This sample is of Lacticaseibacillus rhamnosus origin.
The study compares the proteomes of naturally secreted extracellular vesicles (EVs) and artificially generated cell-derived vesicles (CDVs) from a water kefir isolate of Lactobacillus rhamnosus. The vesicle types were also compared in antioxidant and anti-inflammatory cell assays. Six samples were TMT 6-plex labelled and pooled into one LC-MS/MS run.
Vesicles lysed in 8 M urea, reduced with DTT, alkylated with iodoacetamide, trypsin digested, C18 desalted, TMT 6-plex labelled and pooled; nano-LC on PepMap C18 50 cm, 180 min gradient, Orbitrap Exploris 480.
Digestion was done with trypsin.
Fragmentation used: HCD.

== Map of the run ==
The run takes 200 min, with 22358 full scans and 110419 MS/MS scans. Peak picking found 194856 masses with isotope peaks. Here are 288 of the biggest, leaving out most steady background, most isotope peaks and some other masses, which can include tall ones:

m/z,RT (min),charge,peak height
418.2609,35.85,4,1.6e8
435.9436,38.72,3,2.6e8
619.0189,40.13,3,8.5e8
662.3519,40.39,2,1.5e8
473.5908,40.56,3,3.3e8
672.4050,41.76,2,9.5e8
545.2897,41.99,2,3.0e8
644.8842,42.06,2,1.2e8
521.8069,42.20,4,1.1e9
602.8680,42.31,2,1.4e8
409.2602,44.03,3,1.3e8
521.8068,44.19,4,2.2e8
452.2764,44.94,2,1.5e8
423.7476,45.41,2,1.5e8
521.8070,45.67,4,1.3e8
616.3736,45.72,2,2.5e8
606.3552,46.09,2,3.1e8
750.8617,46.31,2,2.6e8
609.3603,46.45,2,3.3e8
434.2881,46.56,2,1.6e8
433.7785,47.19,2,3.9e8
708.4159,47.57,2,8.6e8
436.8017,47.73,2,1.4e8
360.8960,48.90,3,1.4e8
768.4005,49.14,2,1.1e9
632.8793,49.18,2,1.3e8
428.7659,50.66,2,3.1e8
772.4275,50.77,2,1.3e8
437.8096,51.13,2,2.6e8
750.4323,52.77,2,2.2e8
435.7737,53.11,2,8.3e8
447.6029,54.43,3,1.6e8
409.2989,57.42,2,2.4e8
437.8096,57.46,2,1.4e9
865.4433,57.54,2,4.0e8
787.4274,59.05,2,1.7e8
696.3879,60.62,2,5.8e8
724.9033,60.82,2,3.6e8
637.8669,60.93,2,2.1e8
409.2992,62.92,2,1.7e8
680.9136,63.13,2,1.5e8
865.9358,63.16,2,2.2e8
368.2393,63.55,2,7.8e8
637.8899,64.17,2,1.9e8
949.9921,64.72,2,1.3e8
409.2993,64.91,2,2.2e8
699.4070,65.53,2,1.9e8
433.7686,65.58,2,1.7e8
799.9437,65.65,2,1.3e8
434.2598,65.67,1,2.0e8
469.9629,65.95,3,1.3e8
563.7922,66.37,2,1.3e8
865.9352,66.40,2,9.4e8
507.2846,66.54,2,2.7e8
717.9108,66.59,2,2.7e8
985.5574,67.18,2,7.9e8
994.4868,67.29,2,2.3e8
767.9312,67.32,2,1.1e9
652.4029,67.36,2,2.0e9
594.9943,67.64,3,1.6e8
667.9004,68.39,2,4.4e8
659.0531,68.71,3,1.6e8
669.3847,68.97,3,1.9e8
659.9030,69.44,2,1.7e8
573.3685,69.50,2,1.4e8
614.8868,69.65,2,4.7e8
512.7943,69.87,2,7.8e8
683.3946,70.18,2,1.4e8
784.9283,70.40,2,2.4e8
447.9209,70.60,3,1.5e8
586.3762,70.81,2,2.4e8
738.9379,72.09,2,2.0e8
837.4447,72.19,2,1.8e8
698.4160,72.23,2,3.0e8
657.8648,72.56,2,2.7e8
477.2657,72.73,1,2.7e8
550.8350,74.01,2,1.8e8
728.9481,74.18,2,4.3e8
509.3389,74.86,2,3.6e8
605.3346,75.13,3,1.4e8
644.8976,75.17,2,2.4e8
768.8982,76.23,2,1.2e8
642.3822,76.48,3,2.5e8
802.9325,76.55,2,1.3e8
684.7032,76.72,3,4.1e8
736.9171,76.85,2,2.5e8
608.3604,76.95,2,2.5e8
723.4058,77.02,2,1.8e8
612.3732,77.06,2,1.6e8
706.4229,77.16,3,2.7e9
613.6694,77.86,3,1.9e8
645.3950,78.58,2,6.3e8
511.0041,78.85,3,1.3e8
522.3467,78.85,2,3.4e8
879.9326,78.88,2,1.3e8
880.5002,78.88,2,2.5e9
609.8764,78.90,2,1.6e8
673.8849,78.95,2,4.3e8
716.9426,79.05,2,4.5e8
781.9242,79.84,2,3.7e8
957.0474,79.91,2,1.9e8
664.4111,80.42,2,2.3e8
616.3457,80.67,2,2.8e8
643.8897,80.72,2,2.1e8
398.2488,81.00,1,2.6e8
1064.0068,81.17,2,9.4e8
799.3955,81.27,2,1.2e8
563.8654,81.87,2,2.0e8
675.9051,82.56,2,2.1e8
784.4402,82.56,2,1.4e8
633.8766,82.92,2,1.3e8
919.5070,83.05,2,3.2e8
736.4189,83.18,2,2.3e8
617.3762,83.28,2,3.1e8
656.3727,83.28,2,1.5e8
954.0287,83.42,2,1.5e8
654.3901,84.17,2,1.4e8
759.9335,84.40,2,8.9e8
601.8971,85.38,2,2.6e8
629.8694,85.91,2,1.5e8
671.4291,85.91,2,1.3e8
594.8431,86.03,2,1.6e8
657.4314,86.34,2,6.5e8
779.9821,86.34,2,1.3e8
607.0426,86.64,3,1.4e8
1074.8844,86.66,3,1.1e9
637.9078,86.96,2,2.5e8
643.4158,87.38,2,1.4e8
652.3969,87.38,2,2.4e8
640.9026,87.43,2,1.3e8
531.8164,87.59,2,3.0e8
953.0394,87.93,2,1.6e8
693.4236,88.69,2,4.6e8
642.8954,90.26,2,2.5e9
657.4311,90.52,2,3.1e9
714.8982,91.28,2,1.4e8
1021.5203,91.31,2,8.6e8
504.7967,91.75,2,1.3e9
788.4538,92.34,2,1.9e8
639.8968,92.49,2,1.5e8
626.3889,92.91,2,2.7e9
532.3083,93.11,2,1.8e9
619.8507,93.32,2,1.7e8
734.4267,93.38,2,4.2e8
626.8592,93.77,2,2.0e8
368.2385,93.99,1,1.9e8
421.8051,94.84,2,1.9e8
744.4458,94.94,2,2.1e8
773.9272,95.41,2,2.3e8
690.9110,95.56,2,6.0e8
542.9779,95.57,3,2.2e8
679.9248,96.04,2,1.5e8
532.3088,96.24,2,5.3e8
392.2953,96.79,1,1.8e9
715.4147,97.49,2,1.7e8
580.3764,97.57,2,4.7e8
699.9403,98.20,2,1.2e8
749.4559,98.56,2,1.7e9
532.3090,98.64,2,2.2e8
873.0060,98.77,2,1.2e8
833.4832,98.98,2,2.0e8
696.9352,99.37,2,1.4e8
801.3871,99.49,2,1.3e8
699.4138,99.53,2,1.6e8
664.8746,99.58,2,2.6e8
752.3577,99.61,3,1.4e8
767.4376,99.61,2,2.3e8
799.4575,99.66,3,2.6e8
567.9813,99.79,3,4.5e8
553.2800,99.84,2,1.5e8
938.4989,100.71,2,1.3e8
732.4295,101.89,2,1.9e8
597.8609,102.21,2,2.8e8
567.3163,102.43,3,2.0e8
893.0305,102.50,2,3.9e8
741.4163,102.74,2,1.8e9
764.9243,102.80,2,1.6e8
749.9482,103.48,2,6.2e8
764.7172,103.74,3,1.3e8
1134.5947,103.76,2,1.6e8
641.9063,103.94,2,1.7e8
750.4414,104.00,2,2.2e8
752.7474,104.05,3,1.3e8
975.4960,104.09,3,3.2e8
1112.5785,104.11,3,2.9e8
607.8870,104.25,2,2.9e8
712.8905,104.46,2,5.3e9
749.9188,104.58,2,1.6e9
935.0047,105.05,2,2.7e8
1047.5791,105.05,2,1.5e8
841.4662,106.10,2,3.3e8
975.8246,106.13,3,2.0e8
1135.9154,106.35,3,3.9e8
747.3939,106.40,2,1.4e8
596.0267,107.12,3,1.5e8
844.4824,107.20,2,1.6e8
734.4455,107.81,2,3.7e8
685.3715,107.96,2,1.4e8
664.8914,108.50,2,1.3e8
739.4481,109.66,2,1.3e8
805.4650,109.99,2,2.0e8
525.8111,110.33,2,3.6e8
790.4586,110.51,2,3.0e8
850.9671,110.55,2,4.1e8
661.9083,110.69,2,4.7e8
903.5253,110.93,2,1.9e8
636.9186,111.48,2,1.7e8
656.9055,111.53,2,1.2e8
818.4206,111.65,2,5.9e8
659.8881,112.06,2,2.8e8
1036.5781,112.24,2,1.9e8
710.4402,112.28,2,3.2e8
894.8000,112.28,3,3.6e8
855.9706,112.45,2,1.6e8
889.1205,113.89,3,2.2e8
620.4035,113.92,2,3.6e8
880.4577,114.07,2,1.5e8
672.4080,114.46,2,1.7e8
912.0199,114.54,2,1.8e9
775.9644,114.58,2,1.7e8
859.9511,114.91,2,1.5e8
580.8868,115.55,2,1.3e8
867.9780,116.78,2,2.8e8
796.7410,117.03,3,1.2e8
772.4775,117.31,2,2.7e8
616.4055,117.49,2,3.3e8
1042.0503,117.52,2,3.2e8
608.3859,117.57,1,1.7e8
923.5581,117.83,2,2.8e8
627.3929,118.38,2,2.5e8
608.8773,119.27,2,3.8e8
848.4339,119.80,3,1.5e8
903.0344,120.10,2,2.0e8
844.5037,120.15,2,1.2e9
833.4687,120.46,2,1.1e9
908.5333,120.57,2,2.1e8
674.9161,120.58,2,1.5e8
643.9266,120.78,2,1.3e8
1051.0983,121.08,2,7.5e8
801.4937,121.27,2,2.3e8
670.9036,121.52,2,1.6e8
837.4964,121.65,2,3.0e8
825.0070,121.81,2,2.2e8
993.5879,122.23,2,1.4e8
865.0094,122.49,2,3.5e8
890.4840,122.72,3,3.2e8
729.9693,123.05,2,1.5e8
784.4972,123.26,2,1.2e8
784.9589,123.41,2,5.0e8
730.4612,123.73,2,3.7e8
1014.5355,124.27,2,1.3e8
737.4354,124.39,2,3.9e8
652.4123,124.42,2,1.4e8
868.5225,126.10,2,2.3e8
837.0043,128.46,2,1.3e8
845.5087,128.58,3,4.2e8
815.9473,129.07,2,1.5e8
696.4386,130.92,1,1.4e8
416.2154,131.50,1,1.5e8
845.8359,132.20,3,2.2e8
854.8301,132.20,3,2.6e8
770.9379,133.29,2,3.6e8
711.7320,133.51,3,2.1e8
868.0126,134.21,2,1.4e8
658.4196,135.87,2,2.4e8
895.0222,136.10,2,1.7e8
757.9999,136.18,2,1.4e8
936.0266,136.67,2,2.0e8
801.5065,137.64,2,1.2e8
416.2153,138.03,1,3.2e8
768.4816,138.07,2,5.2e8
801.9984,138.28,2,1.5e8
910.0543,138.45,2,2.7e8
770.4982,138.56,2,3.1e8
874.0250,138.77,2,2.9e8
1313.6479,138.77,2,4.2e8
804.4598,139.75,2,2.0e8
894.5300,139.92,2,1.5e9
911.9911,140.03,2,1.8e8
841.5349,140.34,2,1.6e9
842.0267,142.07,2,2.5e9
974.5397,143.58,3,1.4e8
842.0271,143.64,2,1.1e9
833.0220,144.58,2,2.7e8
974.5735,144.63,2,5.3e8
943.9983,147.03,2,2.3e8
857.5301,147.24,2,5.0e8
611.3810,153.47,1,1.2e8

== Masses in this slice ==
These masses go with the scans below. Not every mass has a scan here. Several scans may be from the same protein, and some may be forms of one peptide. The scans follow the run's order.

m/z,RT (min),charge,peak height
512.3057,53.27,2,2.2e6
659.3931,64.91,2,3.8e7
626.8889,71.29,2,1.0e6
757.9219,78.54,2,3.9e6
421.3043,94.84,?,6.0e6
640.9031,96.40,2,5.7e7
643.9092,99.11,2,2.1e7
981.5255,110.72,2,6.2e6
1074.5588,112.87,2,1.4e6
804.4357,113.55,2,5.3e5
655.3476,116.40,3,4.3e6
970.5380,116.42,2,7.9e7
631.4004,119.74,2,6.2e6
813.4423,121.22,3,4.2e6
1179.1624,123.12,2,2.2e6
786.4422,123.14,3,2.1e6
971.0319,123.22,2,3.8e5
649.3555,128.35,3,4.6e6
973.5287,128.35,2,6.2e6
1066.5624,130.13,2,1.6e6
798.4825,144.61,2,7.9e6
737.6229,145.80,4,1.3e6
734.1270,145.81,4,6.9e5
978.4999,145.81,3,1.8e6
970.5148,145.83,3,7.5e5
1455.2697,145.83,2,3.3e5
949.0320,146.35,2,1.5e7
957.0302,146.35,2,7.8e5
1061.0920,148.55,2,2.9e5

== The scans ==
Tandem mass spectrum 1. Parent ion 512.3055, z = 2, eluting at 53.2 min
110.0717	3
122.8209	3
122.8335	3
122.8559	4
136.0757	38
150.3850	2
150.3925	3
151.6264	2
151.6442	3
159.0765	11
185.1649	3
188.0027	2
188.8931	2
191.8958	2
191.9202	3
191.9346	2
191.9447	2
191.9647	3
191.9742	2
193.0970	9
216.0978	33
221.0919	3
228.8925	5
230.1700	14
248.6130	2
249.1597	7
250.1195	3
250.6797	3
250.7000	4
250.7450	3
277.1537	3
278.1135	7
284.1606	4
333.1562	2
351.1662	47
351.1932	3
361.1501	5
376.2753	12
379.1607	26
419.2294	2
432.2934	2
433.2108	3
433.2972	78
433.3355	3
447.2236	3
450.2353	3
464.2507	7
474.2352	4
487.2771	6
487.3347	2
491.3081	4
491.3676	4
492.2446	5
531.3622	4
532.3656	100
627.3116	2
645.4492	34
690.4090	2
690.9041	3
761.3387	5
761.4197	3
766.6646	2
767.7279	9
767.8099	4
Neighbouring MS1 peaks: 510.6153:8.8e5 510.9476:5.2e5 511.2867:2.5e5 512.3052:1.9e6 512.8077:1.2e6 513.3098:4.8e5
What each peak is:
y1 376.28
y2 433.30
y3 532.37
y4 645.45
b2 159.08
b3 216.10
b4 379.16
b5 492.24
b4-H2O 361.15
b5-H2O 474.24
a4 351.17
a5 464.25
internal-GY-CO 193.10
internal-GY 221.09
internal-YI-CO 249.16
internal-YI 277.15
internal-GGY 278.11
immonium Y 136.08
tag ion 230.17
Proposed sequence: TGGYIVGK[TMT6plex]
Confidence: confident, 99%
From: Aluminum resistance protein (CYJ91_00980, A0AAP8LWK9)

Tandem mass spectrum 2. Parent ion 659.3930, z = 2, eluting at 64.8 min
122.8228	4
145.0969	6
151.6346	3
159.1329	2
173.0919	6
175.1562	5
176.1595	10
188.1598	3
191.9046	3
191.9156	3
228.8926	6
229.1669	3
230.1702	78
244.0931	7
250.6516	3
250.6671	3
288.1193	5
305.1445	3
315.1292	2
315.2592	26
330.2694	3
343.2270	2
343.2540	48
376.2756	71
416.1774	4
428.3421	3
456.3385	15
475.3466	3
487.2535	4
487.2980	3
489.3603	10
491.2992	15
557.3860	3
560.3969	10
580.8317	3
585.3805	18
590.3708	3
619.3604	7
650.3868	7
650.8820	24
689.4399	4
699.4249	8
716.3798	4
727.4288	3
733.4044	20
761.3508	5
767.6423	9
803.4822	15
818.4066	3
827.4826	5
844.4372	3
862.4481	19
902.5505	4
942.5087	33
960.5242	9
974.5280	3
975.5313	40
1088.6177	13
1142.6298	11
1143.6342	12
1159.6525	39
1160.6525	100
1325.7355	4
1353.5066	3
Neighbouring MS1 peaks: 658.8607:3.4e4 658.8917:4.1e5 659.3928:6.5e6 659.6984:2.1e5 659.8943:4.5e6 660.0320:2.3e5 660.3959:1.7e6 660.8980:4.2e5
What each peak is:
y1 376.28
y2 491.30
y3 619.36
y4 733.40
y5 862.45
y6 975.53
b1 343.25
b2 456.34
b3 585.38
b4 699.42
b5 827.48
b6 942.51
y4-NH3 716.38
y5-H2O 844.44
a1 315.26
a2 428.34
a3 557.39
precursor-H2O++ 650.39
precursor-NH3++ 650.88
internal-EN 244.09
tag ion 230.17
Proposed sequence: [TMT6plex]-ILENQDK[TMT6plex]
Confidence: confident, 99%
From: Aluminum resistance protein (CYJ91_00980, A0AAP8LWK9)

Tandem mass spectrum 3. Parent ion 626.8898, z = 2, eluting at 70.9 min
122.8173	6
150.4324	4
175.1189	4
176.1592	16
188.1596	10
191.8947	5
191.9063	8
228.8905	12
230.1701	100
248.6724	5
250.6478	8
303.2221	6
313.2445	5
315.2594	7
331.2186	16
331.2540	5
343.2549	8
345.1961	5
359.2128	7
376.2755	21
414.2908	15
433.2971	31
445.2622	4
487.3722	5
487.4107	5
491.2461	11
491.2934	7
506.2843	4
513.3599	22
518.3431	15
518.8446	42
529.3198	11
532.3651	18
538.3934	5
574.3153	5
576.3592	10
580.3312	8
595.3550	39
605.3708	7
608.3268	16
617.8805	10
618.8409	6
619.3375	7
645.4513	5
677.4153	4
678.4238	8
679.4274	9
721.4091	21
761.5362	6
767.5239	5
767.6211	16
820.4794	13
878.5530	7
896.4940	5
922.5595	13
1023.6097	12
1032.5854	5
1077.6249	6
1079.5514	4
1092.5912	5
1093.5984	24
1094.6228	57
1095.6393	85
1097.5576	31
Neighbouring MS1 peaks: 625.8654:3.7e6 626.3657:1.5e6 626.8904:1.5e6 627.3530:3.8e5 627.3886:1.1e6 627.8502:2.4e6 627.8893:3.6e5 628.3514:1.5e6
Against scan 1, this peptide measures about 229.17 Da heavier. Shared peaks include that scan's y1, y2, y3 and y4. Moved by the same mass: that scan's b3 to 445.26, b4 to 608.33, b5 to 721.41.
What each peak is:
y1 376.28
y2 433.30
y3 532.37
y4 645.45
y7 922.56
b1 331.22
b3 445.26
b4 608.33
b5 721.41
b6 820.48
a1 303.22
a4 580.33
precursor-H2O++ 617.88
tag ion 230.17
Proposed sequence: [TMT6plex]-TGGYIVGK[TMT6plex]
Confidence: confident, 99%
From: Aluminum resistance protein (CYJ91_00980, A0AAP8LWK9)

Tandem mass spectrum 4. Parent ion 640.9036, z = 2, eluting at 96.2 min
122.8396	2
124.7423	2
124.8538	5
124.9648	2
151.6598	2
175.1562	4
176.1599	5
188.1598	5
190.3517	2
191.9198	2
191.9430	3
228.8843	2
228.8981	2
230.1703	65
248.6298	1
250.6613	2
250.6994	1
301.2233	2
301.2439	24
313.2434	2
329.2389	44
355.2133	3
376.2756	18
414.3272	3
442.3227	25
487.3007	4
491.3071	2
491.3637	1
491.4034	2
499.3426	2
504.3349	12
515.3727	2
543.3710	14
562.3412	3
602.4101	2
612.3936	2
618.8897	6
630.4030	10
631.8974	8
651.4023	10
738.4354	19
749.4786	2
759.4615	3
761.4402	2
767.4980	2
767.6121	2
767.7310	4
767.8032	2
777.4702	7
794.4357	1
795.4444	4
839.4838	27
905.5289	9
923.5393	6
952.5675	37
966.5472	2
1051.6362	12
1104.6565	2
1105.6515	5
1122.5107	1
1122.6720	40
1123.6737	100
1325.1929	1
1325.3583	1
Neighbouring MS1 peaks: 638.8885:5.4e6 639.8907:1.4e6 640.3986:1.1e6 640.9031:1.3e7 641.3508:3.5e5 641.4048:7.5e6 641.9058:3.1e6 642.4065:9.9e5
What each peak is:
y1 376.28
y2 504.33
y3 651.40
y4 738.44
y5 839.48
y6 952.57
b1 329.24
b2 442.32
b3 543.37
b4 630.40
b5 777.47
b6 905.53
b4-H2O 612.39
b5-H2O 759.46
a1 301.24
a2 414.33
a3 515.37
a4 602.41
a5 749.48
precursor-H2O++ 631.90
tag ion 230.17
Proposed sequence: [TMT6plex]-VLTSFQK[TMT6plex]
Confidence: confident, 99%
From: Aluminum resistance protein (CYJ91_00980, A0AAP8LWK9)

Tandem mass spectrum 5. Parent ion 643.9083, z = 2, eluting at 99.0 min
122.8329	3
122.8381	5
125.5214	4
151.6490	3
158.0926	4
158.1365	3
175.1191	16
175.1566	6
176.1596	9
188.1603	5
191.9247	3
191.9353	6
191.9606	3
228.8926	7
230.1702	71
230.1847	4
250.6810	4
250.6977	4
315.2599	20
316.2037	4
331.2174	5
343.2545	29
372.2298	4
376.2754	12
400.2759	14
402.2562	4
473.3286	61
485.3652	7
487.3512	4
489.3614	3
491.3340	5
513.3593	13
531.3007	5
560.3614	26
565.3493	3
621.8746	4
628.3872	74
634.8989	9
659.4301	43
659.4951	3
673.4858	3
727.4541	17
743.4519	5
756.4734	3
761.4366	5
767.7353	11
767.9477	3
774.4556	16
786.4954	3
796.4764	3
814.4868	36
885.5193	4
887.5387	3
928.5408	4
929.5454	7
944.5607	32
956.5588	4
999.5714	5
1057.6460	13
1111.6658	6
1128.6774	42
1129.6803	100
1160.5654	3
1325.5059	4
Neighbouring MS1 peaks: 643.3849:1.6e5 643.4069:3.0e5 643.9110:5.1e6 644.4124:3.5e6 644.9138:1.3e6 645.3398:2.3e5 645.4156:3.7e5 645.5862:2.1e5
What each peak is:
y1 376.28
y2 473.33
y3 560.36
y4 659.43
y5 774.46
y6 887.54
y7 944.56
b1 343.25
b2 400.28
b3 513.36
b4 628.39
b5 727.45
b6 814.49
b6-H2O 796.48
a1 315.26
a3 485.37
a6 786.50
precursor-H2O++ 634.90
tag ion 230.17
Proposed sequence: [TMT6plex]-LGLDVSPK[TMT6plex]
Confidence: confident, 99%
From: Aluminum resistance protein (CYJ91_00980, A0AAP8LWK9)

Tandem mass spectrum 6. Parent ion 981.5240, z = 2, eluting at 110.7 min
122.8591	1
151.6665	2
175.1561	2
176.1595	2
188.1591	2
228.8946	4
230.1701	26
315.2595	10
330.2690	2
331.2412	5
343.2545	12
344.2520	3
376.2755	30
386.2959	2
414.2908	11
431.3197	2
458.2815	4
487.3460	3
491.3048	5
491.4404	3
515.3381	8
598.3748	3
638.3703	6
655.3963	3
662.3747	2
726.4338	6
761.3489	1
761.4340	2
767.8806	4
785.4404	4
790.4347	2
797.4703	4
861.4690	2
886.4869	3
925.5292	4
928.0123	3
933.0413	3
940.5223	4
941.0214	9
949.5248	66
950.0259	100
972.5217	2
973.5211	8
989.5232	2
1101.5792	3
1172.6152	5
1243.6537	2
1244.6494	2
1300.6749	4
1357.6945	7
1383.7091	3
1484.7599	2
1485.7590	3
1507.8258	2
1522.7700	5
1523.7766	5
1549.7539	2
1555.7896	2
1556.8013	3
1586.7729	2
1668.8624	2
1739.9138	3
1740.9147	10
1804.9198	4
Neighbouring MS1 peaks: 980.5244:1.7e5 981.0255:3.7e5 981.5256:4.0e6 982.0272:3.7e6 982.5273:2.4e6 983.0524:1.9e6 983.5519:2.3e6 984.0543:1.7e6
What each peak is:
y1 376.28
y2 491.30
y3 638.37
y4 785.44
y5 886.49
y6 973.52
y7 1101.58
y8 1172.62
y9 1243.65
y10 1300.67
b1 343.25
b2 414.29
b3 515.34
b4 662.37
b6 790.43
b7 861.47
b8 989.52
b13 1586.77
y11-CH4SO 1383.71
y12-CH4SO 1484.76
y13-CH4SO 1555.79
b4-CH4SO 598.37
b5-CH4SO 655.40
b6-CH4SO 726.43
b7-CH4SO 797.47
b8-CH4SO 925.53
b13-CH4SO 1522.77
a1 315.26
a2 386.30
a3 487.35
precursor-CH4SO++ 949.52
precursor-H2O++ 972.52
tag ion 230.17
precursor-CH4SO++ 13C 950.03
y9 13C 1244.65
y12-CH4SO 13C 1485.76
b13-CH4SO 13C 1523.78
y13-CH4SO 13C 1556.80
Proposed sequence: [TMT6plex]-LATM[Oxidation]GAAQSTFFDK[TMT6plex]
Confidence: confident, 99%
From: Aluminum resistance protein (CYJ91_00980, A0AAP8LWK9)

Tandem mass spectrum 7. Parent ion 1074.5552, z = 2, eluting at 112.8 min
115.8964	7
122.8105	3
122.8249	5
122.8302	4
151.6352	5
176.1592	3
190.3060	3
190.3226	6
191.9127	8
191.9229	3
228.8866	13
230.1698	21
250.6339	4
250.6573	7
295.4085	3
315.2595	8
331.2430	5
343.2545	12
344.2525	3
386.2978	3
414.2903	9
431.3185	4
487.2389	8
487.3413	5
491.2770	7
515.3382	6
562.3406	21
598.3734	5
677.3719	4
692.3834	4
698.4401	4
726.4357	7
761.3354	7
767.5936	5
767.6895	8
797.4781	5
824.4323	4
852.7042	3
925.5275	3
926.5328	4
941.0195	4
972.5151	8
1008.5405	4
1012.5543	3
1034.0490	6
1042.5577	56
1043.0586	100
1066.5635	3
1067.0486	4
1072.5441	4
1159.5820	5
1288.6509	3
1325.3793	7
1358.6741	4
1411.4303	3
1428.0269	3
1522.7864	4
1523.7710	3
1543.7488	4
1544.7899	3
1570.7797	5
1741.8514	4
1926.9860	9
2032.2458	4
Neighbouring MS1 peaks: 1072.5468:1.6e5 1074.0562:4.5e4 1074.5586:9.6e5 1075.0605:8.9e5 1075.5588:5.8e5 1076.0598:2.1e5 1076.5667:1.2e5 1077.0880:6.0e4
Compared with scan 6, this peptide measures about 186.06 Da heavier. The peaks in common include that scan's b1, b2 and b3. Moved by the same mass: that scan's y1 to 562.34 (y3 here), y2 to 677.37 (y4 here), y3 to 824.43 (y5 here), y5 to 1072.54 (y7 here), y6 to 1159.58 (y8 here).
What each peak is:
y3 562.34
y4 677.37
y5 824.43
y7 1072.54
y8 1159.58
y10 1358.67
b1 343.25
b2 414.29
b3 515.34
b14++ 972.52
y15-CH4SO 1741.85
b4-CH4SO 598.37
b6-CH4SO 726.44
b8-CH4SO 925.53
b9-CH4SO 1012.55
b14-NH3 1926.99
a1 315.26
a2 386.30
a3 487.34
precursor-CH4SO++ 1042.56
tag ion 230.17
b8-CH4SO 13C 926.53
precursor-CH4SO++ 13C 1043.06
Proposed sequence: [TMT6plex]-LATM[Oxidation]GAAQSTFFDK[TMT6plex]AD
Confidence: confident, 99%
From: Aluminum resistance protein (CYJ91_00980, A0AAP8LWK9)

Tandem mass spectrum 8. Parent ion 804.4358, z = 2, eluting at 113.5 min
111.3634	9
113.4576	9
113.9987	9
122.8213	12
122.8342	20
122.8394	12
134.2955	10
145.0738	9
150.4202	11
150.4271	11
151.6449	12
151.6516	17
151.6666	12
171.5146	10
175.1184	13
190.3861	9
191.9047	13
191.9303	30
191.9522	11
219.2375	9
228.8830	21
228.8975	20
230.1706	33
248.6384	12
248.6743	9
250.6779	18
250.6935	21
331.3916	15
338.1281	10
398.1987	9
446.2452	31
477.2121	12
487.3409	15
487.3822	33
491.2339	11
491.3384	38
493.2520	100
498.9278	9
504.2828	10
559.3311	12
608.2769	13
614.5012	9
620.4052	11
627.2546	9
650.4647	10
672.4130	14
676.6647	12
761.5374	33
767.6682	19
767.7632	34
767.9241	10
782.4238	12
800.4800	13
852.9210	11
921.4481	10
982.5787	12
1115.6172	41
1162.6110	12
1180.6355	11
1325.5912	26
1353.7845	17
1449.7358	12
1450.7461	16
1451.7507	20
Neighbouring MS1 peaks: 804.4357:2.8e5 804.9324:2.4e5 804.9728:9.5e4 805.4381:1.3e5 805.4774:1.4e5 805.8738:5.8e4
What each peak is:
y1 175.12
y4 493.25
y5 608.28
y10 1162.61
b2 446.25
b3 559.33
b4 672.41
b5 800.48
b8 1115.62
b7-H2O 982.58
tag ion 230.17
Proposed sequence: [TMT6plex]-TDLIQTVN[Deamidated]FGNR
Confidence: confident, 99%
From: Aluminum resistance protein (CYJ91_00980, A0AAP8LWK9)

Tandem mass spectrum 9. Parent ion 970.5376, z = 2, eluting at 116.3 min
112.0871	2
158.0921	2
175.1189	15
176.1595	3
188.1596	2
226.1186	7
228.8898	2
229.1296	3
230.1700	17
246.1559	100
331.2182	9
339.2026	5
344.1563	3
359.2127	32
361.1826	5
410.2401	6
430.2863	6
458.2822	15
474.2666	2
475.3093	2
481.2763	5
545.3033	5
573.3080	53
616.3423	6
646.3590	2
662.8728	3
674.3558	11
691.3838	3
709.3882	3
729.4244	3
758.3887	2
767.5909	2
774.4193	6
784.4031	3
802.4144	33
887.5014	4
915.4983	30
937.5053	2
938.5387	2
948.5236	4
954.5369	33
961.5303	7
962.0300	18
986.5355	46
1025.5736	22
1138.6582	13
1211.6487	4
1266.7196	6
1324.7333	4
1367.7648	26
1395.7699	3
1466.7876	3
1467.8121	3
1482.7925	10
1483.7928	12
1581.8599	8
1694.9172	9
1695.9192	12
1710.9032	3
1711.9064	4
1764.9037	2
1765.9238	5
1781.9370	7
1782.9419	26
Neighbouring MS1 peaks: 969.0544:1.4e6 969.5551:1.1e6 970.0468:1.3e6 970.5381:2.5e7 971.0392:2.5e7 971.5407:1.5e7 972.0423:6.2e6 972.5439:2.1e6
What each peak is:
y1 175.12
y2 246.16
y3 361.18
y4 474.27
y5 545.30
y6 616.34
y7 729.42
y9 954.54
y10 1025.57
y11 1138.66
y12 1266.72
y13 1367.76
y14 1482.79
y15 1581.86
b1 359.21
b2 458.28
b3 573.31
b4 674.36
b5 802.41
b6 915.50
b7 986.54
b9 1211.65
b10 1324.73
b11 1395.77
b14 1694.92
y1-NH3 158.09
y2-NH3 229.13
y3-NH3 344.16
y9-NH3 937.51
b5-H2O 784.40
a1 331.22
a2 430.29
a4 646.36
a5 774.42
a6 887.50
precursor-H2O++ 961.53
precursor-NH3++ 962.03
internal-PQ 226.12
internal-PQL 339.20
internal-QIAP 410.24
internal-PQLAA 481.28
immonium R-NH3 112.09
tag ion 230.17
y14 13C 1483.79
b14 13C 1695.92
Proposed sequence: [TMT6plex]-EVDTQIAPQLAAIDAR
Confidence: confident, 99%
From: Aluminum resistance protein (CYJ91_00980, A0AAP8LWK9)

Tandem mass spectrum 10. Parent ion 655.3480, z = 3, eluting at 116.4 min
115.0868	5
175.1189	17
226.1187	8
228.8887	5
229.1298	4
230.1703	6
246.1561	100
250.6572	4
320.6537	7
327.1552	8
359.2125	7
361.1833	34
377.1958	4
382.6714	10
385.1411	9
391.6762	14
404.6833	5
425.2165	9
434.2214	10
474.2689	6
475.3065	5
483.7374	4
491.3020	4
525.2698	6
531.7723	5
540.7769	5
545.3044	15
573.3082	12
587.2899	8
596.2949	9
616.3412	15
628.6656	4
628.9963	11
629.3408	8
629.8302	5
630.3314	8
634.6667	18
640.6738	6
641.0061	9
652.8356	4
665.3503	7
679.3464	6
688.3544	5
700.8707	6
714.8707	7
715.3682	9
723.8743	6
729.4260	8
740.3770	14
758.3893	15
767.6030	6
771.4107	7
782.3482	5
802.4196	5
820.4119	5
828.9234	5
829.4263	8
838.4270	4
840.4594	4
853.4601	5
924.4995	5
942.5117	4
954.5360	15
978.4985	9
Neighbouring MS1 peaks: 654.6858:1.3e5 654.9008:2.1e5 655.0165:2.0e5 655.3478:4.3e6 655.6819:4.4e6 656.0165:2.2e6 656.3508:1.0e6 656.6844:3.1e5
What each peak is: no assignments
Proposed sequence: unidentified

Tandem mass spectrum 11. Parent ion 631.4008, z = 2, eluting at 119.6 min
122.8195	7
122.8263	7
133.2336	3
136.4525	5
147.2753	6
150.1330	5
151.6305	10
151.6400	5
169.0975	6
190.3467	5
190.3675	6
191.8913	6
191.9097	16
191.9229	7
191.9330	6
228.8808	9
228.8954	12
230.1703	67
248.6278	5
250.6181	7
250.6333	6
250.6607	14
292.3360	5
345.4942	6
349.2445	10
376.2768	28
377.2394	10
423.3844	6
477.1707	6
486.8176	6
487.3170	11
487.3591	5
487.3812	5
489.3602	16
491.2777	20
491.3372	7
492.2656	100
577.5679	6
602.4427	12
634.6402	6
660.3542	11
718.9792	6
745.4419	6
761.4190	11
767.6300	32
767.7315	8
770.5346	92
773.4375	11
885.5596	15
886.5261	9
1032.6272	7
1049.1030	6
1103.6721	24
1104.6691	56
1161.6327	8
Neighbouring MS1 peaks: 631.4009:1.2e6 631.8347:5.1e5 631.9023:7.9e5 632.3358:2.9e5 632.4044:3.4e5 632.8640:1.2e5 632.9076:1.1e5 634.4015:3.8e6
What each peak is:
y1 376.28
y2 489.36
y3 602.44
y5 770.53
y6 885.56
b1 377.24
b2 492.27
b4 660.35
b5 773.44
b6 886.53
a1 349.24
a5 745.44
tag ion 230.17
Proposed sequence: [TMT6plex]-FDPALLK[TMT6plex]
Confidence: fairly confident, 95%
From: Aluminum resistance protein (CYJ91_00980, A0AAP8LWK9)

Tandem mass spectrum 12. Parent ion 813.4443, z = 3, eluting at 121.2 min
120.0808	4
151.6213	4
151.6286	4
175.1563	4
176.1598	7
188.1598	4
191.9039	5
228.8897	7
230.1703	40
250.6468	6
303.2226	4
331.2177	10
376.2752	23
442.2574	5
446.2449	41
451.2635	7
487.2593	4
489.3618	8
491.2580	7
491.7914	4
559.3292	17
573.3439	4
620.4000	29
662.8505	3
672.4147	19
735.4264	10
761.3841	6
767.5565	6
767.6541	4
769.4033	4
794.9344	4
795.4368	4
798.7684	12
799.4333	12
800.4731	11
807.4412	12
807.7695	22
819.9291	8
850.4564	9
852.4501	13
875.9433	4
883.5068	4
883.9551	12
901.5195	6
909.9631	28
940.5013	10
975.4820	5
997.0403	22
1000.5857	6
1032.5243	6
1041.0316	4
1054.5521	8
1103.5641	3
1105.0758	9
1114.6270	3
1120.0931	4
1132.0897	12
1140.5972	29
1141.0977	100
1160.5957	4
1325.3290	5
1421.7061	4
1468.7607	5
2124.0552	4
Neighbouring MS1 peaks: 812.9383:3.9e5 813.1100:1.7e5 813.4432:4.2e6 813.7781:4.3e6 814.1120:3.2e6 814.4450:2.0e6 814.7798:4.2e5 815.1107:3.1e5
Against scan 8, the neutral mass is about 830.45 Da heavier. Shared peaks include scan 8's b2, b3, b4 and b5.
What each peak is:
y1 376.28
y2 489.36
y3 620.40
y4 735.43
y5 850.46
y9++ 662.85
y11++ 769.40
y12++ 819.93
y13++ 883.96
y14++ 940.50
y15++ 997.04
y16++ 1054.55
b1 331.22
b2 446.24
b3 559.33
b4 672.41
b5 800.47
b6 901.52
b7 1000.59
b8 1114.63
b12++ 794.93
b13++ 852.45
b14++ 909.96
b15++ 975.48
y7-NH3 1103.56
y8-NH3 1160.60
y10-NH3 1421.71
b6-H2O 883.51
a1 303.22
precursor-H2O+++ 807.44
precursor-NH3+++ 807.77
immonium F 120.08
tag ion 230.17
b12++ 13C 795.44
Proposed sequence: [TMT6plex]-TDLIQTVNFGNRDDMIK[TMT6plex]
Confidence: confident, 99%
From: Aluminum resistance protein (CYJ91_00980, A0AAP8LWK9)

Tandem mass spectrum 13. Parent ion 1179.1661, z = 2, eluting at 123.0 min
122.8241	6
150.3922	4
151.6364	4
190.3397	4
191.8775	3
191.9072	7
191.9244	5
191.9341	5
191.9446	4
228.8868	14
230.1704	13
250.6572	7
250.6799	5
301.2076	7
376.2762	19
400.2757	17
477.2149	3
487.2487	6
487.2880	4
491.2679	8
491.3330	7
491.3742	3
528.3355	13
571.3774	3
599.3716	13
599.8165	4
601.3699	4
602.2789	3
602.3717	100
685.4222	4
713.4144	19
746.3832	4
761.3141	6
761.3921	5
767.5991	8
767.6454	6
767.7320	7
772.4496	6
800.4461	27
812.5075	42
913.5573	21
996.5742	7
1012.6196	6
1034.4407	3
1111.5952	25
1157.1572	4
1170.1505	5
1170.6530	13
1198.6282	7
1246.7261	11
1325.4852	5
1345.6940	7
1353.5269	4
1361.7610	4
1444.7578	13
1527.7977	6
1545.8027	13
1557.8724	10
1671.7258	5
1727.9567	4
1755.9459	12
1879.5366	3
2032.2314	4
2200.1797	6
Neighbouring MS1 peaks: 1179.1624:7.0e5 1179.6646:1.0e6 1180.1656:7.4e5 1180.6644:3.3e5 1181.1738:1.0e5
What each peak is:
y1 376.28
y3 602.37
y5 812.51
y6 913.56
y7 1012.62
y9 1246.73
y10 1361.76
y12 1557.87
b1 301.21
b2 400.28
b3 528.34
b4 599.37
b5 713.41
b6 800.45
b8 996.57
b9 1111.60
b10 1198.63
b11 1345.69
b12 1444.76
b13 1545.80
b15 1755.95
b13-H2O 1527.80
a4 571.38
a5 685.42
a6 772.45
a15 1727.96
precursor-H2O++ 1170.15
precursor-NH3++ 1170.65
tag ion 230.17
Proposed sequence: [TMT6plex]-AVQANSPVDSFVTPIPEK[TMT6plex]
Confidence: confident, 99%
From: Aluminum resistance protein (CYJ91_00980, A0AAP8LWK9)

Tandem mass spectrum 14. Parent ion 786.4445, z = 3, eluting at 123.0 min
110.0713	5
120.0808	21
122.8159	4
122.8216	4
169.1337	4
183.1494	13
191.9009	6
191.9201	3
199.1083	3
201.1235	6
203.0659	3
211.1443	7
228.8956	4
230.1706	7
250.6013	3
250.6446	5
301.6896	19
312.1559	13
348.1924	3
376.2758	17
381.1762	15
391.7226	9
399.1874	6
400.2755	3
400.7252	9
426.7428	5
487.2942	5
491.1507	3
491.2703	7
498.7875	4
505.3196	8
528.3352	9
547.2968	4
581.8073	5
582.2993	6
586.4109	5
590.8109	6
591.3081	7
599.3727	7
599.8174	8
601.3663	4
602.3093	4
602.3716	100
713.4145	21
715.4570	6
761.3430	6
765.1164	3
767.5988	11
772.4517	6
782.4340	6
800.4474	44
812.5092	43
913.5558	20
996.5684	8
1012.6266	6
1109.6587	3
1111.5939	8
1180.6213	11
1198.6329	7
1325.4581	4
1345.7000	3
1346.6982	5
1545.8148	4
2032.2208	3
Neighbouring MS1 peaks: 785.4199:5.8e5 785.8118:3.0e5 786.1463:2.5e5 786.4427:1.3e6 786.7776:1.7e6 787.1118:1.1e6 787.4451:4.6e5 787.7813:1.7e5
Same neutral mass as scan 13, in a different charge state and at about the same time. Recurring here: that scan's b10, b11, b13, y1, y3, y5, y6 and y7.
What each peak is:
y1 376.28
y2 505.32
y3 602.37
y3++ 301.69
y4 715.46
y5 812.51
y6 913.56
y7 1012.63
b2 400.28
b3 528.34
b4 599.37
b5 713.41
b6 800.45
b8 996.57
b9 1111.59
b10 1198.63
b11 1345.70
b13 1545.81
b6-H2O 782.43
b10-H2O 1180.62
a6 772.45
internal-PI-CO 183.15
internal-TP 199.11
internal-VT 201.12
internal-DS 203.07
internal-PI 211.14
internal-PVD 312.16
internal-FVT 348.19
internal-SPVD 399.19
immonium F 120.08
tag ion 230.17
Proposed sequence: [TMT6plex]-AVQANSPVDSFVTPIPEK[TMT6plex]
Confidence: confident, 99%
From: Aluminum resistance protein (CYJ91_00980, A0AAP8LWK9)

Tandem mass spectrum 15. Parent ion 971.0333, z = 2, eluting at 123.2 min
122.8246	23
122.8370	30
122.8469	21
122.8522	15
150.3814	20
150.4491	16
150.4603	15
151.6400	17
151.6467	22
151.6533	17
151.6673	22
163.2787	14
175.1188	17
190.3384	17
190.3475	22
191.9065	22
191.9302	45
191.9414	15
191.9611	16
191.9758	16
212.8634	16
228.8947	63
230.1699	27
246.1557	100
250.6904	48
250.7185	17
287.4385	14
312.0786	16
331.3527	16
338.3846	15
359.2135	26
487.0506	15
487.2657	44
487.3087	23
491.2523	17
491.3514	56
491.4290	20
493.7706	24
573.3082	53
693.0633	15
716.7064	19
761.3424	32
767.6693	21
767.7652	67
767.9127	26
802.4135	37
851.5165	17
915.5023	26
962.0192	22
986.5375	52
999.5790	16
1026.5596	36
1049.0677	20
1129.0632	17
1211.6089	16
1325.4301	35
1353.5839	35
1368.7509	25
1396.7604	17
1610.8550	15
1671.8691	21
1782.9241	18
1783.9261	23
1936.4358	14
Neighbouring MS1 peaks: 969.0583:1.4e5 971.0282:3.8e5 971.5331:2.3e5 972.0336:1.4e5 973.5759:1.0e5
Against scan 9, the neutral mass is about 0.99 Da heavier. Recurring here: scan 9's b1, b3, b5, b6, b7, y1 and y2. Moved by the same mass: scan 9's b11 to 1396.76, y10 to 1026.56, y13 to 1368.75.
What each peak is:
y1 175.12
y2 246.16
y10 1026.56
y13 1368.75
b1 359.21
b3 573.31
b5 802.41
b6 915.50
b7 986.54
b11 1396.76
precursor-H2O++ 962.02
tag ion 230.17
Proposed sequence: [TMT6plex]-EVDTQIAPQ[Deamidated]LAAIDAR
Confidence: fairly confident, 90%
From: Aluminum resistance protein (CYJ91_00980, A0AAP8LWK9)

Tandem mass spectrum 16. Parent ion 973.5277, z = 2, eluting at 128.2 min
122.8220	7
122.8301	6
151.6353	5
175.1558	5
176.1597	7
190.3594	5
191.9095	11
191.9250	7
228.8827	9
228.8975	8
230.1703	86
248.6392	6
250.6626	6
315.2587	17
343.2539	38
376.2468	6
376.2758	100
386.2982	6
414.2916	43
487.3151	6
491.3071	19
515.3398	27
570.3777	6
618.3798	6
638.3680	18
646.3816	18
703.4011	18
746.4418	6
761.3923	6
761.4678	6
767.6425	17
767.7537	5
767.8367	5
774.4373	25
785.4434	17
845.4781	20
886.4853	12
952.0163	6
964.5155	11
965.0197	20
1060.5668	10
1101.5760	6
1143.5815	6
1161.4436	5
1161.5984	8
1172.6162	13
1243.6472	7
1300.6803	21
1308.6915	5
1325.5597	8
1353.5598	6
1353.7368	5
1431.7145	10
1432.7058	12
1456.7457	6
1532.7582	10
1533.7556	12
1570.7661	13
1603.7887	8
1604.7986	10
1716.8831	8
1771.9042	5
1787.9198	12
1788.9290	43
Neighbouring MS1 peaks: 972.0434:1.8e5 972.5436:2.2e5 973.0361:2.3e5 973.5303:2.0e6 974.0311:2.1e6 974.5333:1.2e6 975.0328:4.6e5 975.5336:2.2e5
Against scan 6, the neutral mass is about 15.99 Da lighter. Recurring here: that scan's y2, y3, y4, y5, y7, y8, y9 and y10. Shifted by that mass: that scan's b4 to 646.38, b6 to 774.44, b7 to 845.48, b13 to 1570.77.
What each peak is:
y1 376.28
y2 491.31
y3 638.37
y4 785.44
y5 886.49
y7 1101.58
y8 1172.62
y9 1243.65
y10 1300.68
y11 1431.71
y12 1532.76
y13 1603.79
b1 343.25
b2 414.29
b3 515.34
b4 646.38
b5 703.40
b6 774.44
b7 845.48
b9 1060.57
b10 1161.60
b11 1308.69
b13 1570.77
a1 315.26
a2 386.30
a6 746.44
precursor-H2O++ 964.52
precursor-NH3++ 965.02
tag ion 230.17
y11 13C 1432.71
y12 13C 1533.76
y13 13C 1604.80
Proposed sequence: [TMT6plex]-LATMGAAQSTFFDK[TMT6plex]
Confidence: confident, 99%
From: Aluminum resistance protein (CYJ91_00980, A0AAP8LWK9)

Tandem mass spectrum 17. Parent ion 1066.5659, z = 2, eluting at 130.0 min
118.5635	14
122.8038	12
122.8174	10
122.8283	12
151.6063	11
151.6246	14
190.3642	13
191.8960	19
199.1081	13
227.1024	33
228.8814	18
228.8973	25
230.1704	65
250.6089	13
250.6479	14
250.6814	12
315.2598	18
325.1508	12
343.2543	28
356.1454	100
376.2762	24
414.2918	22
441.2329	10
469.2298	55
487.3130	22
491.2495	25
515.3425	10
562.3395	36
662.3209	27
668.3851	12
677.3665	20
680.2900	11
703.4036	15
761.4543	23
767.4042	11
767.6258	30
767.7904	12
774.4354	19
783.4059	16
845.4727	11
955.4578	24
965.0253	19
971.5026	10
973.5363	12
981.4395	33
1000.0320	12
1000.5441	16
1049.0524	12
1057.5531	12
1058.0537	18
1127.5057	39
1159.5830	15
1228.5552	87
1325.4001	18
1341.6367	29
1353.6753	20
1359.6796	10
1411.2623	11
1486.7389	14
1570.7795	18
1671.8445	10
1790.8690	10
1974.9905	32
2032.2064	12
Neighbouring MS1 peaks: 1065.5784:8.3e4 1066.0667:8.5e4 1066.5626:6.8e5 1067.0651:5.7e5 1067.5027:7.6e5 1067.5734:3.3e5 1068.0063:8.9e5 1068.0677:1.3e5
Relative to scan 7, the neutral mass is about 15.98 Da lighter. Shared peaks include that scan's b1, b2, b3, y3, y4 and y8.
What each peak is:
y3 562.34
y4 677.37
y6 971.50
y8 1159.58
y12 1486.74
b1 343.25
b2 414.29
b3 515.34
b5 703.40
b6 774.44
b7 845.47
b8 973.54
b13 1570.78
b15++ 1000.03
a1 315.26
precursor-H2O++ 1057.55
precursor-NH3++ 1058.05
tag ion 230.17
Proposed sequence: [TMT6plex]-LATMGAAQSTFFDK[TMT6plex]AD
Confidence: confident, 99%
From: Aluminum resistance protein (CYJ91_00980, A0AAP8LWK9)

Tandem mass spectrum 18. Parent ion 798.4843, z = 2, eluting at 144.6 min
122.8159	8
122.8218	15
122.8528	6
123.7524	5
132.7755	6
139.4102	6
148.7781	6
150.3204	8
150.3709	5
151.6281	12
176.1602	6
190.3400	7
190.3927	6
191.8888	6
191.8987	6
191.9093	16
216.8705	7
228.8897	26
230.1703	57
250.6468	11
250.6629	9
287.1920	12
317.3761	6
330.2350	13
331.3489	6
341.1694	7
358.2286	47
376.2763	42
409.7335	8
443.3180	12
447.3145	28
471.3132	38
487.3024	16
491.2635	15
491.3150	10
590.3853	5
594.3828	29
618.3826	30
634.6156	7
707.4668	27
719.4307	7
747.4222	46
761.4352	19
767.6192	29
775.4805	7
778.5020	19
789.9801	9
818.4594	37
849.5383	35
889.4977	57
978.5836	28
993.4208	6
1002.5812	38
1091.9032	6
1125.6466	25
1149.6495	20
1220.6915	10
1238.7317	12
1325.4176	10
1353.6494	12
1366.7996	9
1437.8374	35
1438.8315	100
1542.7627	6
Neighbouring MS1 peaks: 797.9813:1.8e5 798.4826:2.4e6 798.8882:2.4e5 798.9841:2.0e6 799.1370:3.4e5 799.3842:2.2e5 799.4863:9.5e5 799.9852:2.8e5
What each peak is:
y1 376.28
y2 447.31
y3 594.38
y4 707.47
y5 778.50
y6 849.54
y7 978.58
y8 1125.65
y9 1238.73
b1 287.19
b2 358.23
b3 471.31
b4 618.38
b5 747.42
b6 818.46
b7 889.50
b8 1002.58
b9 1149.65
b10 1220.69
a2 330.24
a3 443.32
a4 590.39
a5 719.43
tag ion 230.17
Proposed sequence: [TMT6plex]-GAIFEAALFAK[TMT6plex]
Confidence: confident, 99%
From: Aluminum resistance protein (CYJ91_00980, A0AAP8LWK9)

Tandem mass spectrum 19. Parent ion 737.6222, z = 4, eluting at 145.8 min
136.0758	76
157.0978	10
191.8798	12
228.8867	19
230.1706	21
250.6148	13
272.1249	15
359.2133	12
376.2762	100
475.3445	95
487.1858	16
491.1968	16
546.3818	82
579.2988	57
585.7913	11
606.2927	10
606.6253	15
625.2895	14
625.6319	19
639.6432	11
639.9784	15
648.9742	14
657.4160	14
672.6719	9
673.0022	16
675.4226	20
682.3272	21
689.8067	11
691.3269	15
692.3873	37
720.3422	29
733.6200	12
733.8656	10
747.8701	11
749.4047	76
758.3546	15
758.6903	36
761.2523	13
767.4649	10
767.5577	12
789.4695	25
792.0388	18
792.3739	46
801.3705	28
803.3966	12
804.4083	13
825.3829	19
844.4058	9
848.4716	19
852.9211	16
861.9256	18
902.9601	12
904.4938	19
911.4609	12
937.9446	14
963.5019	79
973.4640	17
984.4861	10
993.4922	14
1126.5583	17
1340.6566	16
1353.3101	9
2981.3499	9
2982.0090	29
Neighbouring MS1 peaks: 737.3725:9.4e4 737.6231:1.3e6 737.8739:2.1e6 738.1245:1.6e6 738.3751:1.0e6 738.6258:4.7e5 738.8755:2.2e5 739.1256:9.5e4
What each peak is:
y1 376.28
y2 475.34
y3 546.38
y4 675.42
y5 789.47
y6 904.49
y11++ 691.33
y12++ 747.87
y13++ 804.41
y14++ 861.93
y15++ 911.46
b1 359.21
b3 579.30
b4 692.39
b5 749.40
b6 848.47
b7 963.50
b8 1126.56
b10 1340.66
y4-H2O 657.42
y11-H2O++ 682.33
y14-H2O++ 852.92
y16-NH3++ 984.49
internal-GV 157.10
internal-GVD 272.12
immonium Y 136.08
tag ion 230.17
Proposed sequence: [TMT6plex]-EYGIGVDYVDLLPDGAVDNEAVK[TMT6plex] plus a calcium ion in place of two protons (+37.947 Da), site not determined
Confidence: fairly confident, 90%
From: Aluminum resistance protein (CYJ91_00980, A0AAP8LWK9)

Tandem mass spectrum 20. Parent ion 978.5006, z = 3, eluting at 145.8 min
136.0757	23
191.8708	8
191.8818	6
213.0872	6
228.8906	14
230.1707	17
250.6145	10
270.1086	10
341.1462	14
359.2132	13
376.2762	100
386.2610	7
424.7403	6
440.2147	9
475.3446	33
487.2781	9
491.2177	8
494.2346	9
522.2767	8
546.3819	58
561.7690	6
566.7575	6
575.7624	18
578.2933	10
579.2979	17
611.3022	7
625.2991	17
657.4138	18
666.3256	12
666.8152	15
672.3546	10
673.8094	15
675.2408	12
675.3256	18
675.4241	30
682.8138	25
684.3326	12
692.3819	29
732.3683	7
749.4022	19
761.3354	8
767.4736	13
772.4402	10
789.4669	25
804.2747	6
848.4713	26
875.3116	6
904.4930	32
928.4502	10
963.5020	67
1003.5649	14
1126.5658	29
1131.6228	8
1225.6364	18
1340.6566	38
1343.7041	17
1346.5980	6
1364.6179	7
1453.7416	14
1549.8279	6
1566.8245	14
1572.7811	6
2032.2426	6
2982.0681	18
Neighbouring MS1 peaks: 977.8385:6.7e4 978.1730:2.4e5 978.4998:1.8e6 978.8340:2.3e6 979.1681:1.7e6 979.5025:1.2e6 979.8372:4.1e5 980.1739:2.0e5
Compared with scan 19, the neutral mass is about 13.98 Da lighter. The peaks in common include scan 19's b7, b8, b10, y1, y2, y3, y4 and y5. Moved by the same mass, divided by the ion's charge: scan 19's y11++ to 684.33.
What each peak is:
y1 376.28
y2 475.34
y3 546.38
y4 675.42
y5 789.47
y6 928.45
y9++ 578.29
y11++ 684.33
b1 359.21
b2 522.28
b3 579.30
b4 692.38
b5 749.40
b6 848.47
b7 963.50
b8 1126.57
b9 1225.64
b10 1340.66
b11 1453.74
b12 1566.82
y4-H2O 657.41
y5-NH3 772.44
y11-H2O++ 675.33
y12-NH3++ 732.37
internal-PD 213.09
internal-PDG 270.11
internal-PDGA 341.15
internal-PDGAV 440.21
immonium Y 136.08
tag ion 230.17
Proposed sequence: [TMT6plex]-EYGIGVDYVDLLPDGAVDNEAVK[TMT6plex] plus an aluminium ion in place of three protons (+23.958 Da), site not determined
Confidence: fairly confident, 90%
From: Aluminum resistance protein (CYJ91_00980, A0AAP8LWK9)

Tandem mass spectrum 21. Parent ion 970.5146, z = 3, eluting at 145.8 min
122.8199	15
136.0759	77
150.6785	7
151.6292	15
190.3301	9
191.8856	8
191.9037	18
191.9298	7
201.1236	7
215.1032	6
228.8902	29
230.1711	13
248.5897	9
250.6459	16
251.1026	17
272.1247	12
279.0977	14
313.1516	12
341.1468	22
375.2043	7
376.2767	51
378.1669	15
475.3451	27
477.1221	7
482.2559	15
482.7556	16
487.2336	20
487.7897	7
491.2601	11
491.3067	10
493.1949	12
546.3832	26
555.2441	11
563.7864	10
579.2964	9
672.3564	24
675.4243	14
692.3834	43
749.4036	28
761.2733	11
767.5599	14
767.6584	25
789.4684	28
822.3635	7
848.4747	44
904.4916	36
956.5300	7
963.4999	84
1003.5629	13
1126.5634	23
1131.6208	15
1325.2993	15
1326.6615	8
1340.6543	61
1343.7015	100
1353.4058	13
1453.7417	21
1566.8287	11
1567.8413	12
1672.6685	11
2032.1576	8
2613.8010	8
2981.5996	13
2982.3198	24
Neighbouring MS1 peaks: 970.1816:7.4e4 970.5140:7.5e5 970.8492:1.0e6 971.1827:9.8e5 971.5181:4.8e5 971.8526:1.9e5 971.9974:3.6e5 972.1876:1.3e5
Against scan 20, this peptide measures about 23.96 Da lighter. Recurring here: scan 20's b10, b11, b12, y1, y2, y3, y4 and y5. Moved by the same mass, divided by the ion's charge: scan 20's y6 to 904.49, y11++ to 672.36.
What each peak is:
y1 376.28
y2 475.35
y3 546.38
y4 675.42
y5 789.47
y6 904.49
y7 1003.56
y9 1131.62
y11 1343.70
y11++ 672.36
b3 579.30
b4 692.38
b5 749.40
b6 848.47
b7 963.50
b8 1126.56
b10 1340.65
b11 1453.74
b12 1566.83
internal-VD 215.10
internal-DY-CO 251.10
internal-GVD 272.12
internal-DY 279.10
internal-PDGA 341.15
internal-VDY 378.17
internal-DYVD 493.19
internal-PDGAVD 555.24
immonium Y 136.08
tag ion 230.17
b12 13C 1567.84
Proposed sequence: [TMT6plex]-EYGIGVDYVDLLPDGAVDNEAVK[TMT6plex]
Confidence: confident, 99%
From: Aluminum resistance protein (CYJ91_00980, A0AAP8LWK9)

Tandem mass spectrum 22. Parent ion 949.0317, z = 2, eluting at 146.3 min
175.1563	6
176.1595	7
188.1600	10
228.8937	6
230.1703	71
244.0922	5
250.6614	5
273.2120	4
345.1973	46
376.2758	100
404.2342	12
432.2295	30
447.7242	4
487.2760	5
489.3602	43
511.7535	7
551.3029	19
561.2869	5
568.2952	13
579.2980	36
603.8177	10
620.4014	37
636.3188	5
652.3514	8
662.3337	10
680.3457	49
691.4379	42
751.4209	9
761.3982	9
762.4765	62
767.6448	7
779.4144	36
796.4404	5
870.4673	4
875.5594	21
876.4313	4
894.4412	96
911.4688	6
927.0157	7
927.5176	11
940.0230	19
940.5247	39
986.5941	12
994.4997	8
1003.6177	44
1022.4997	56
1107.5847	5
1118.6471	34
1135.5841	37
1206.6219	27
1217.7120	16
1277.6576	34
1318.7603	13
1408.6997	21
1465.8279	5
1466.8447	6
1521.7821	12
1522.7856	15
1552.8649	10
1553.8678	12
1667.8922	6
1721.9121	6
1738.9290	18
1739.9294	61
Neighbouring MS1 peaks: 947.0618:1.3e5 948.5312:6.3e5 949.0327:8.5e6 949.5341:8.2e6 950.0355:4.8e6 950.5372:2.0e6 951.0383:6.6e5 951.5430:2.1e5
What each peak is:
y1 376.28
y2 489.36
y3 620.40
y4 691.44
y5 762.48
y6 875.56
y7 1003.62
y8 1118.65
y9 1217.71
y10 1318.76
y11 1465.83
y12 1552.86
b1 345.20
b2 432.23
b3 579.30
b4 680.35
b5 779.41
b6 894.44
b7 1022.50
b8 1135.58
b9 1206.62
b10 1277.66
b11 1408.70
b12 1521.78
y7-NH3 986.59
b3-H2O 561.29
b4-H2O 662.33
b5-H2O 761.40
b6-H2O 876.43
a2 404.23
a3 551.30
a4 652.35
a5 751.42
a7 994.50
a8 1107.58
precursor-H2O++ 940.02
precursor-NH3++ 940.52
internal-DQ 244.09
tag ion 230.17
b12 13C 1522.79
y12 13C 1553.87
Proposed sequence: [TMT6plex]-DSFTVDQIAAMIK[TMT6plex]
Confidence: confident, 99%
From: Aluminum resistance protein (CYJ91_00980, A0AAP8LWK9)

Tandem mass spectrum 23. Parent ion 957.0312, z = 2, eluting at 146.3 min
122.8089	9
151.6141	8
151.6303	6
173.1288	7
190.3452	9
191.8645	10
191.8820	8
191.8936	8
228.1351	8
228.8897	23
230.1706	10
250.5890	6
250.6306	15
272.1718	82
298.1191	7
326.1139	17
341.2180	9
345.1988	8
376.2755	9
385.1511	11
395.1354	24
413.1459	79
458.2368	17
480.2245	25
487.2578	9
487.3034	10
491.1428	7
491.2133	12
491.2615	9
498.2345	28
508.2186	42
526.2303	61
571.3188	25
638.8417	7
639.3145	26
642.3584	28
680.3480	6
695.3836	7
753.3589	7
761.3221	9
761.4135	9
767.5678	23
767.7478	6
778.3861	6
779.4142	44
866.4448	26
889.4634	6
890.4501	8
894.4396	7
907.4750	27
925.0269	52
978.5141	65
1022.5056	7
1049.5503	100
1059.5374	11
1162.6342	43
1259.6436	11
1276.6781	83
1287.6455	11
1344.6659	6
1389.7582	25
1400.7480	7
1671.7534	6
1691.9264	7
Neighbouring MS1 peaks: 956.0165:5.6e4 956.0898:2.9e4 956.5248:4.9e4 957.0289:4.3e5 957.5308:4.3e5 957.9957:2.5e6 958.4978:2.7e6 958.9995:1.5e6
Compared with scan 22, the neutral mass is about 16.00 Da heavier. Shared peaks include scan 22's b1, b4, b5, b6, b7 and y1.
What each peak is:
y1 376.28
b1 345.20
b4 680.35
b5 779.41
b6 894.44
b7 1022.51
b5-H2O 761.41
b10-H2O 1259.64
a6 866.44
precursor-CH4SO++ 925.03
tag ion 230.17
Proposed sequence: [TMT6plex]-DSFTVDQIAAM[Oxidation]IK[TMT6plex]
Confidence: fairly confident, 90%
From: Aluminum resistance protein (CYJ91_00980, A0AAP8LWK9)

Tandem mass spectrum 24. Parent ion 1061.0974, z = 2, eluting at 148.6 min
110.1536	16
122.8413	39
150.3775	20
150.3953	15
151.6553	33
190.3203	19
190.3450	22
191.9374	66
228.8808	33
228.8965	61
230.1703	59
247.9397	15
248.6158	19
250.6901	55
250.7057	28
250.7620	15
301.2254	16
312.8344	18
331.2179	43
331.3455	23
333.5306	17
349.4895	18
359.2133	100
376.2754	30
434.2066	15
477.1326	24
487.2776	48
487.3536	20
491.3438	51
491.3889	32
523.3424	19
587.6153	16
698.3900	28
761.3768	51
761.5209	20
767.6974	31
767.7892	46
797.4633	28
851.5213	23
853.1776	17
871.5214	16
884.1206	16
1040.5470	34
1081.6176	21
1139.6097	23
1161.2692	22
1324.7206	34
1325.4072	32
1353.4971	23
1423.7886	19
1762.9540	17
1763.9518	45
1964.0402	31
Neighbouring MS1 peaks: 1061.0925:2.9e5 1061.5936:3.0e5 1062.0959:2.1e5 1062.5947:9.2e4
What each peak is:
y1 376.28
y2 523.34
y6 851.52
y8 1081.62
y11 1324.72
y12 1423.79
y15 1762.95
b1 359.21
b4 698.39
b5 797.46
b8 1040.55
b9 1139.61
a1 331.22
tag ion 230.17
Proposed sequence: [TMT6plex]-EPLEVGADVMAGSLFK[TMT6plex]
Confidence: fairly confident, 90%
From: Aluminum resistance protein (CYJ91_00980, A0AAP8LWK9)

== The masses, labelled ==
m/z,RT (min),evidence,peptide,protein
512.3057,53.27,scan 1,TGGYIVGK[TMT6plex],Aluminum resistance protein (A0AAP8LWK9)
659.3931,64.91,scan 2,[TMT6plex]-ILENQDK[TMT6plex],Aluminum resistance protein (A0AAP8LWK9)
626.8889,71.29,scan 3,[TMT6plex]-TGGYIVGK[TMT6plex],Aluminum resistance protein (A0AAP8LWK9)
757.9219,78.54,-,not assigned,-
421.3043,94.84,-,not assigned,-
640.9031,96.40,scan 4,[TMT6plex]-VLTSFQK[TMT6plex],Aluminum resistance protein (A0AAP8LWK9)
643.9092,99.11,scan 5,[TMT6plex]-LGLDVSPK[TMT6plex],Aluminum resistance protein (A0AAP8LWK9)
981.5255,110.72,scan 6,[TMT6plex]-LATM[Oxidation]GAAQSTFFDK[TMT6plex],Aluminum resistance protein (A0AAP8LWK9)
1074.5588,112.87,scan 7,[TMT6plex]-LATM[Oxidation]GAAQSTFFDK[TMT6plex]AD,Aluminum resistance protein (A0AAP8LWK9)
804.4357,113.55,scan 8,[TMT6plex]-TDLIQTVN[Deamidated]FGNR,Aluminum resistance protein (A0AAP8LWK9)
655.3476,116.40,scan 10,not assigned,-
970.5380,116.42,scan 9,[TMT6plex]-EVDTQIAPQLAAIDAR,Aluminum resistance protein (A0AAP8LWK9)
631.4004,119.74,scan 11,[TMT6plex]-FDPALLK[TMT6plex],Aluminum resistance protein (A0AAP8LWK9)
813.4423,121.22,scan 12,[TMT6plex]-TDLIQTVNFGNRDDMIK[TMT6plex],Aluminum resistance protein (A0AAP8LWK9)
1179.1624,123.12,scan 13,[TMT6plex]-AVQANSPVDSFVTPIPEK[TMT6plex],Aluminum resistance protein (A0AAP8LWK9)
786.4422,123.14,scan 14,[TMT6plex]-AVQANSPVDSFVTPIPEK[TMT6plex],Aluminum resistance protein (A0AAP8LWK9)
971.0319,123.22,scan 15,[TMT6plex]-EVDTQIAPQ[Deamidated]LAAIDAR,Aluminum resistance protein (A0AAP8LWK9)
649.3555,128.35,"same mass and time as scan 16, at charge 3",[TMT6plex]-LATMGAAQSTFFDK[TMT6plex],Aluminum resistance protein (A0AAP8LWK9)
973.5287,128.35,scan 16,[TMT6plex]-LATMGAAQSTFFDK[TMT6plex],Aluminum resistance protein (A0AAP8LWK9)
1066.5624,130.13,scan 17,[TMT6plex]-LATMGAAQSTFFDK[TMT6plex]AD,Aluminum resistance protein (A0AAP8LWK9)
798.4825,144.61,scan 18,[TMT6plex]-GAIFEAALFAK[TMT6plex],Aluminum resistance protein (A0AAP8LWK9)
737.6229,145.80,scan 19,[TMT6plex]-EYGIGVDYVDLLPDGAVDNEAVK[TMT6plex] + a calcium ion in place of two protons (+37.947 Da) (site open),Aluminum resistance protein (A0AAP8LWK9)
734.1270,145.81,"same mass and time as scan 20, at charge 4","[TMT6plex]-EYGIGVDYVDLLPDGAVDNEAVK[TMT6plex] plus an aluminium ion in place of three protons (+23.958 Da), site not determined",Aluminum resistance protein (A0AAP8LWK9)
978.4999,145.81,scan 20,"[TMT6plex]-EYGIGVDYVDLLPDGAVDNEAVK[TMT6plex] and an aluminium ion in place of three protons (+23.958 Da), position not fixed by the fragments",Aluminum resistance protein (A0AAP8LWK9)
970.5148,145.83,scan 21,[TMT6plex]-EYGIGVDYVDLLPDGAVDNEAVK[TMT6plex],Aluminum resistance protein (A0AAP8LWK9)
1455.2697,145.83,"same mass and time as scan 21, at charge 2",[TMT6plex]-EYGIGVDYVDLLPDGAVDNEAVK[TMT6plex],Aluminum resistance protein (A0AAP8LWK9)
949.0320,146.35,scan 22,[TMT6plex]-DSFTVDQIAAMIK[TMT6plex],Aluminum resistance protein (A0AAP8LWK9)
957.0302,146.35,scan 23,[TMT6plex]-DSFTVDQIAAM[Oxidation]IK[TMT6plex],Aluminum resistance protein (A0AAP8LWK9)
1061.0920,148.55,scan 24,[TMT6plex]-EPLEVGADVMAGSLFK[TMT6plex],Aluminum resistance protein (A0AAP8LWK9)

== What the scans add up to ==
- Scans 1, 2, 3, 4, 5, 6, 7, 8, 9, 11, 12, 13, 14, 15, 16, 17, 18, 19, 20, 21, 22, 23 and 24: 15 peptides of Aluminum resistance protein (CYJ91_00980, A0AAP8LWK9). These scans cover residues 7-13, 17-46, 137-159, 181-193, 218-233, 242-249, 296-314, 320-336, 340-357 and 405-420 of its 420 residues.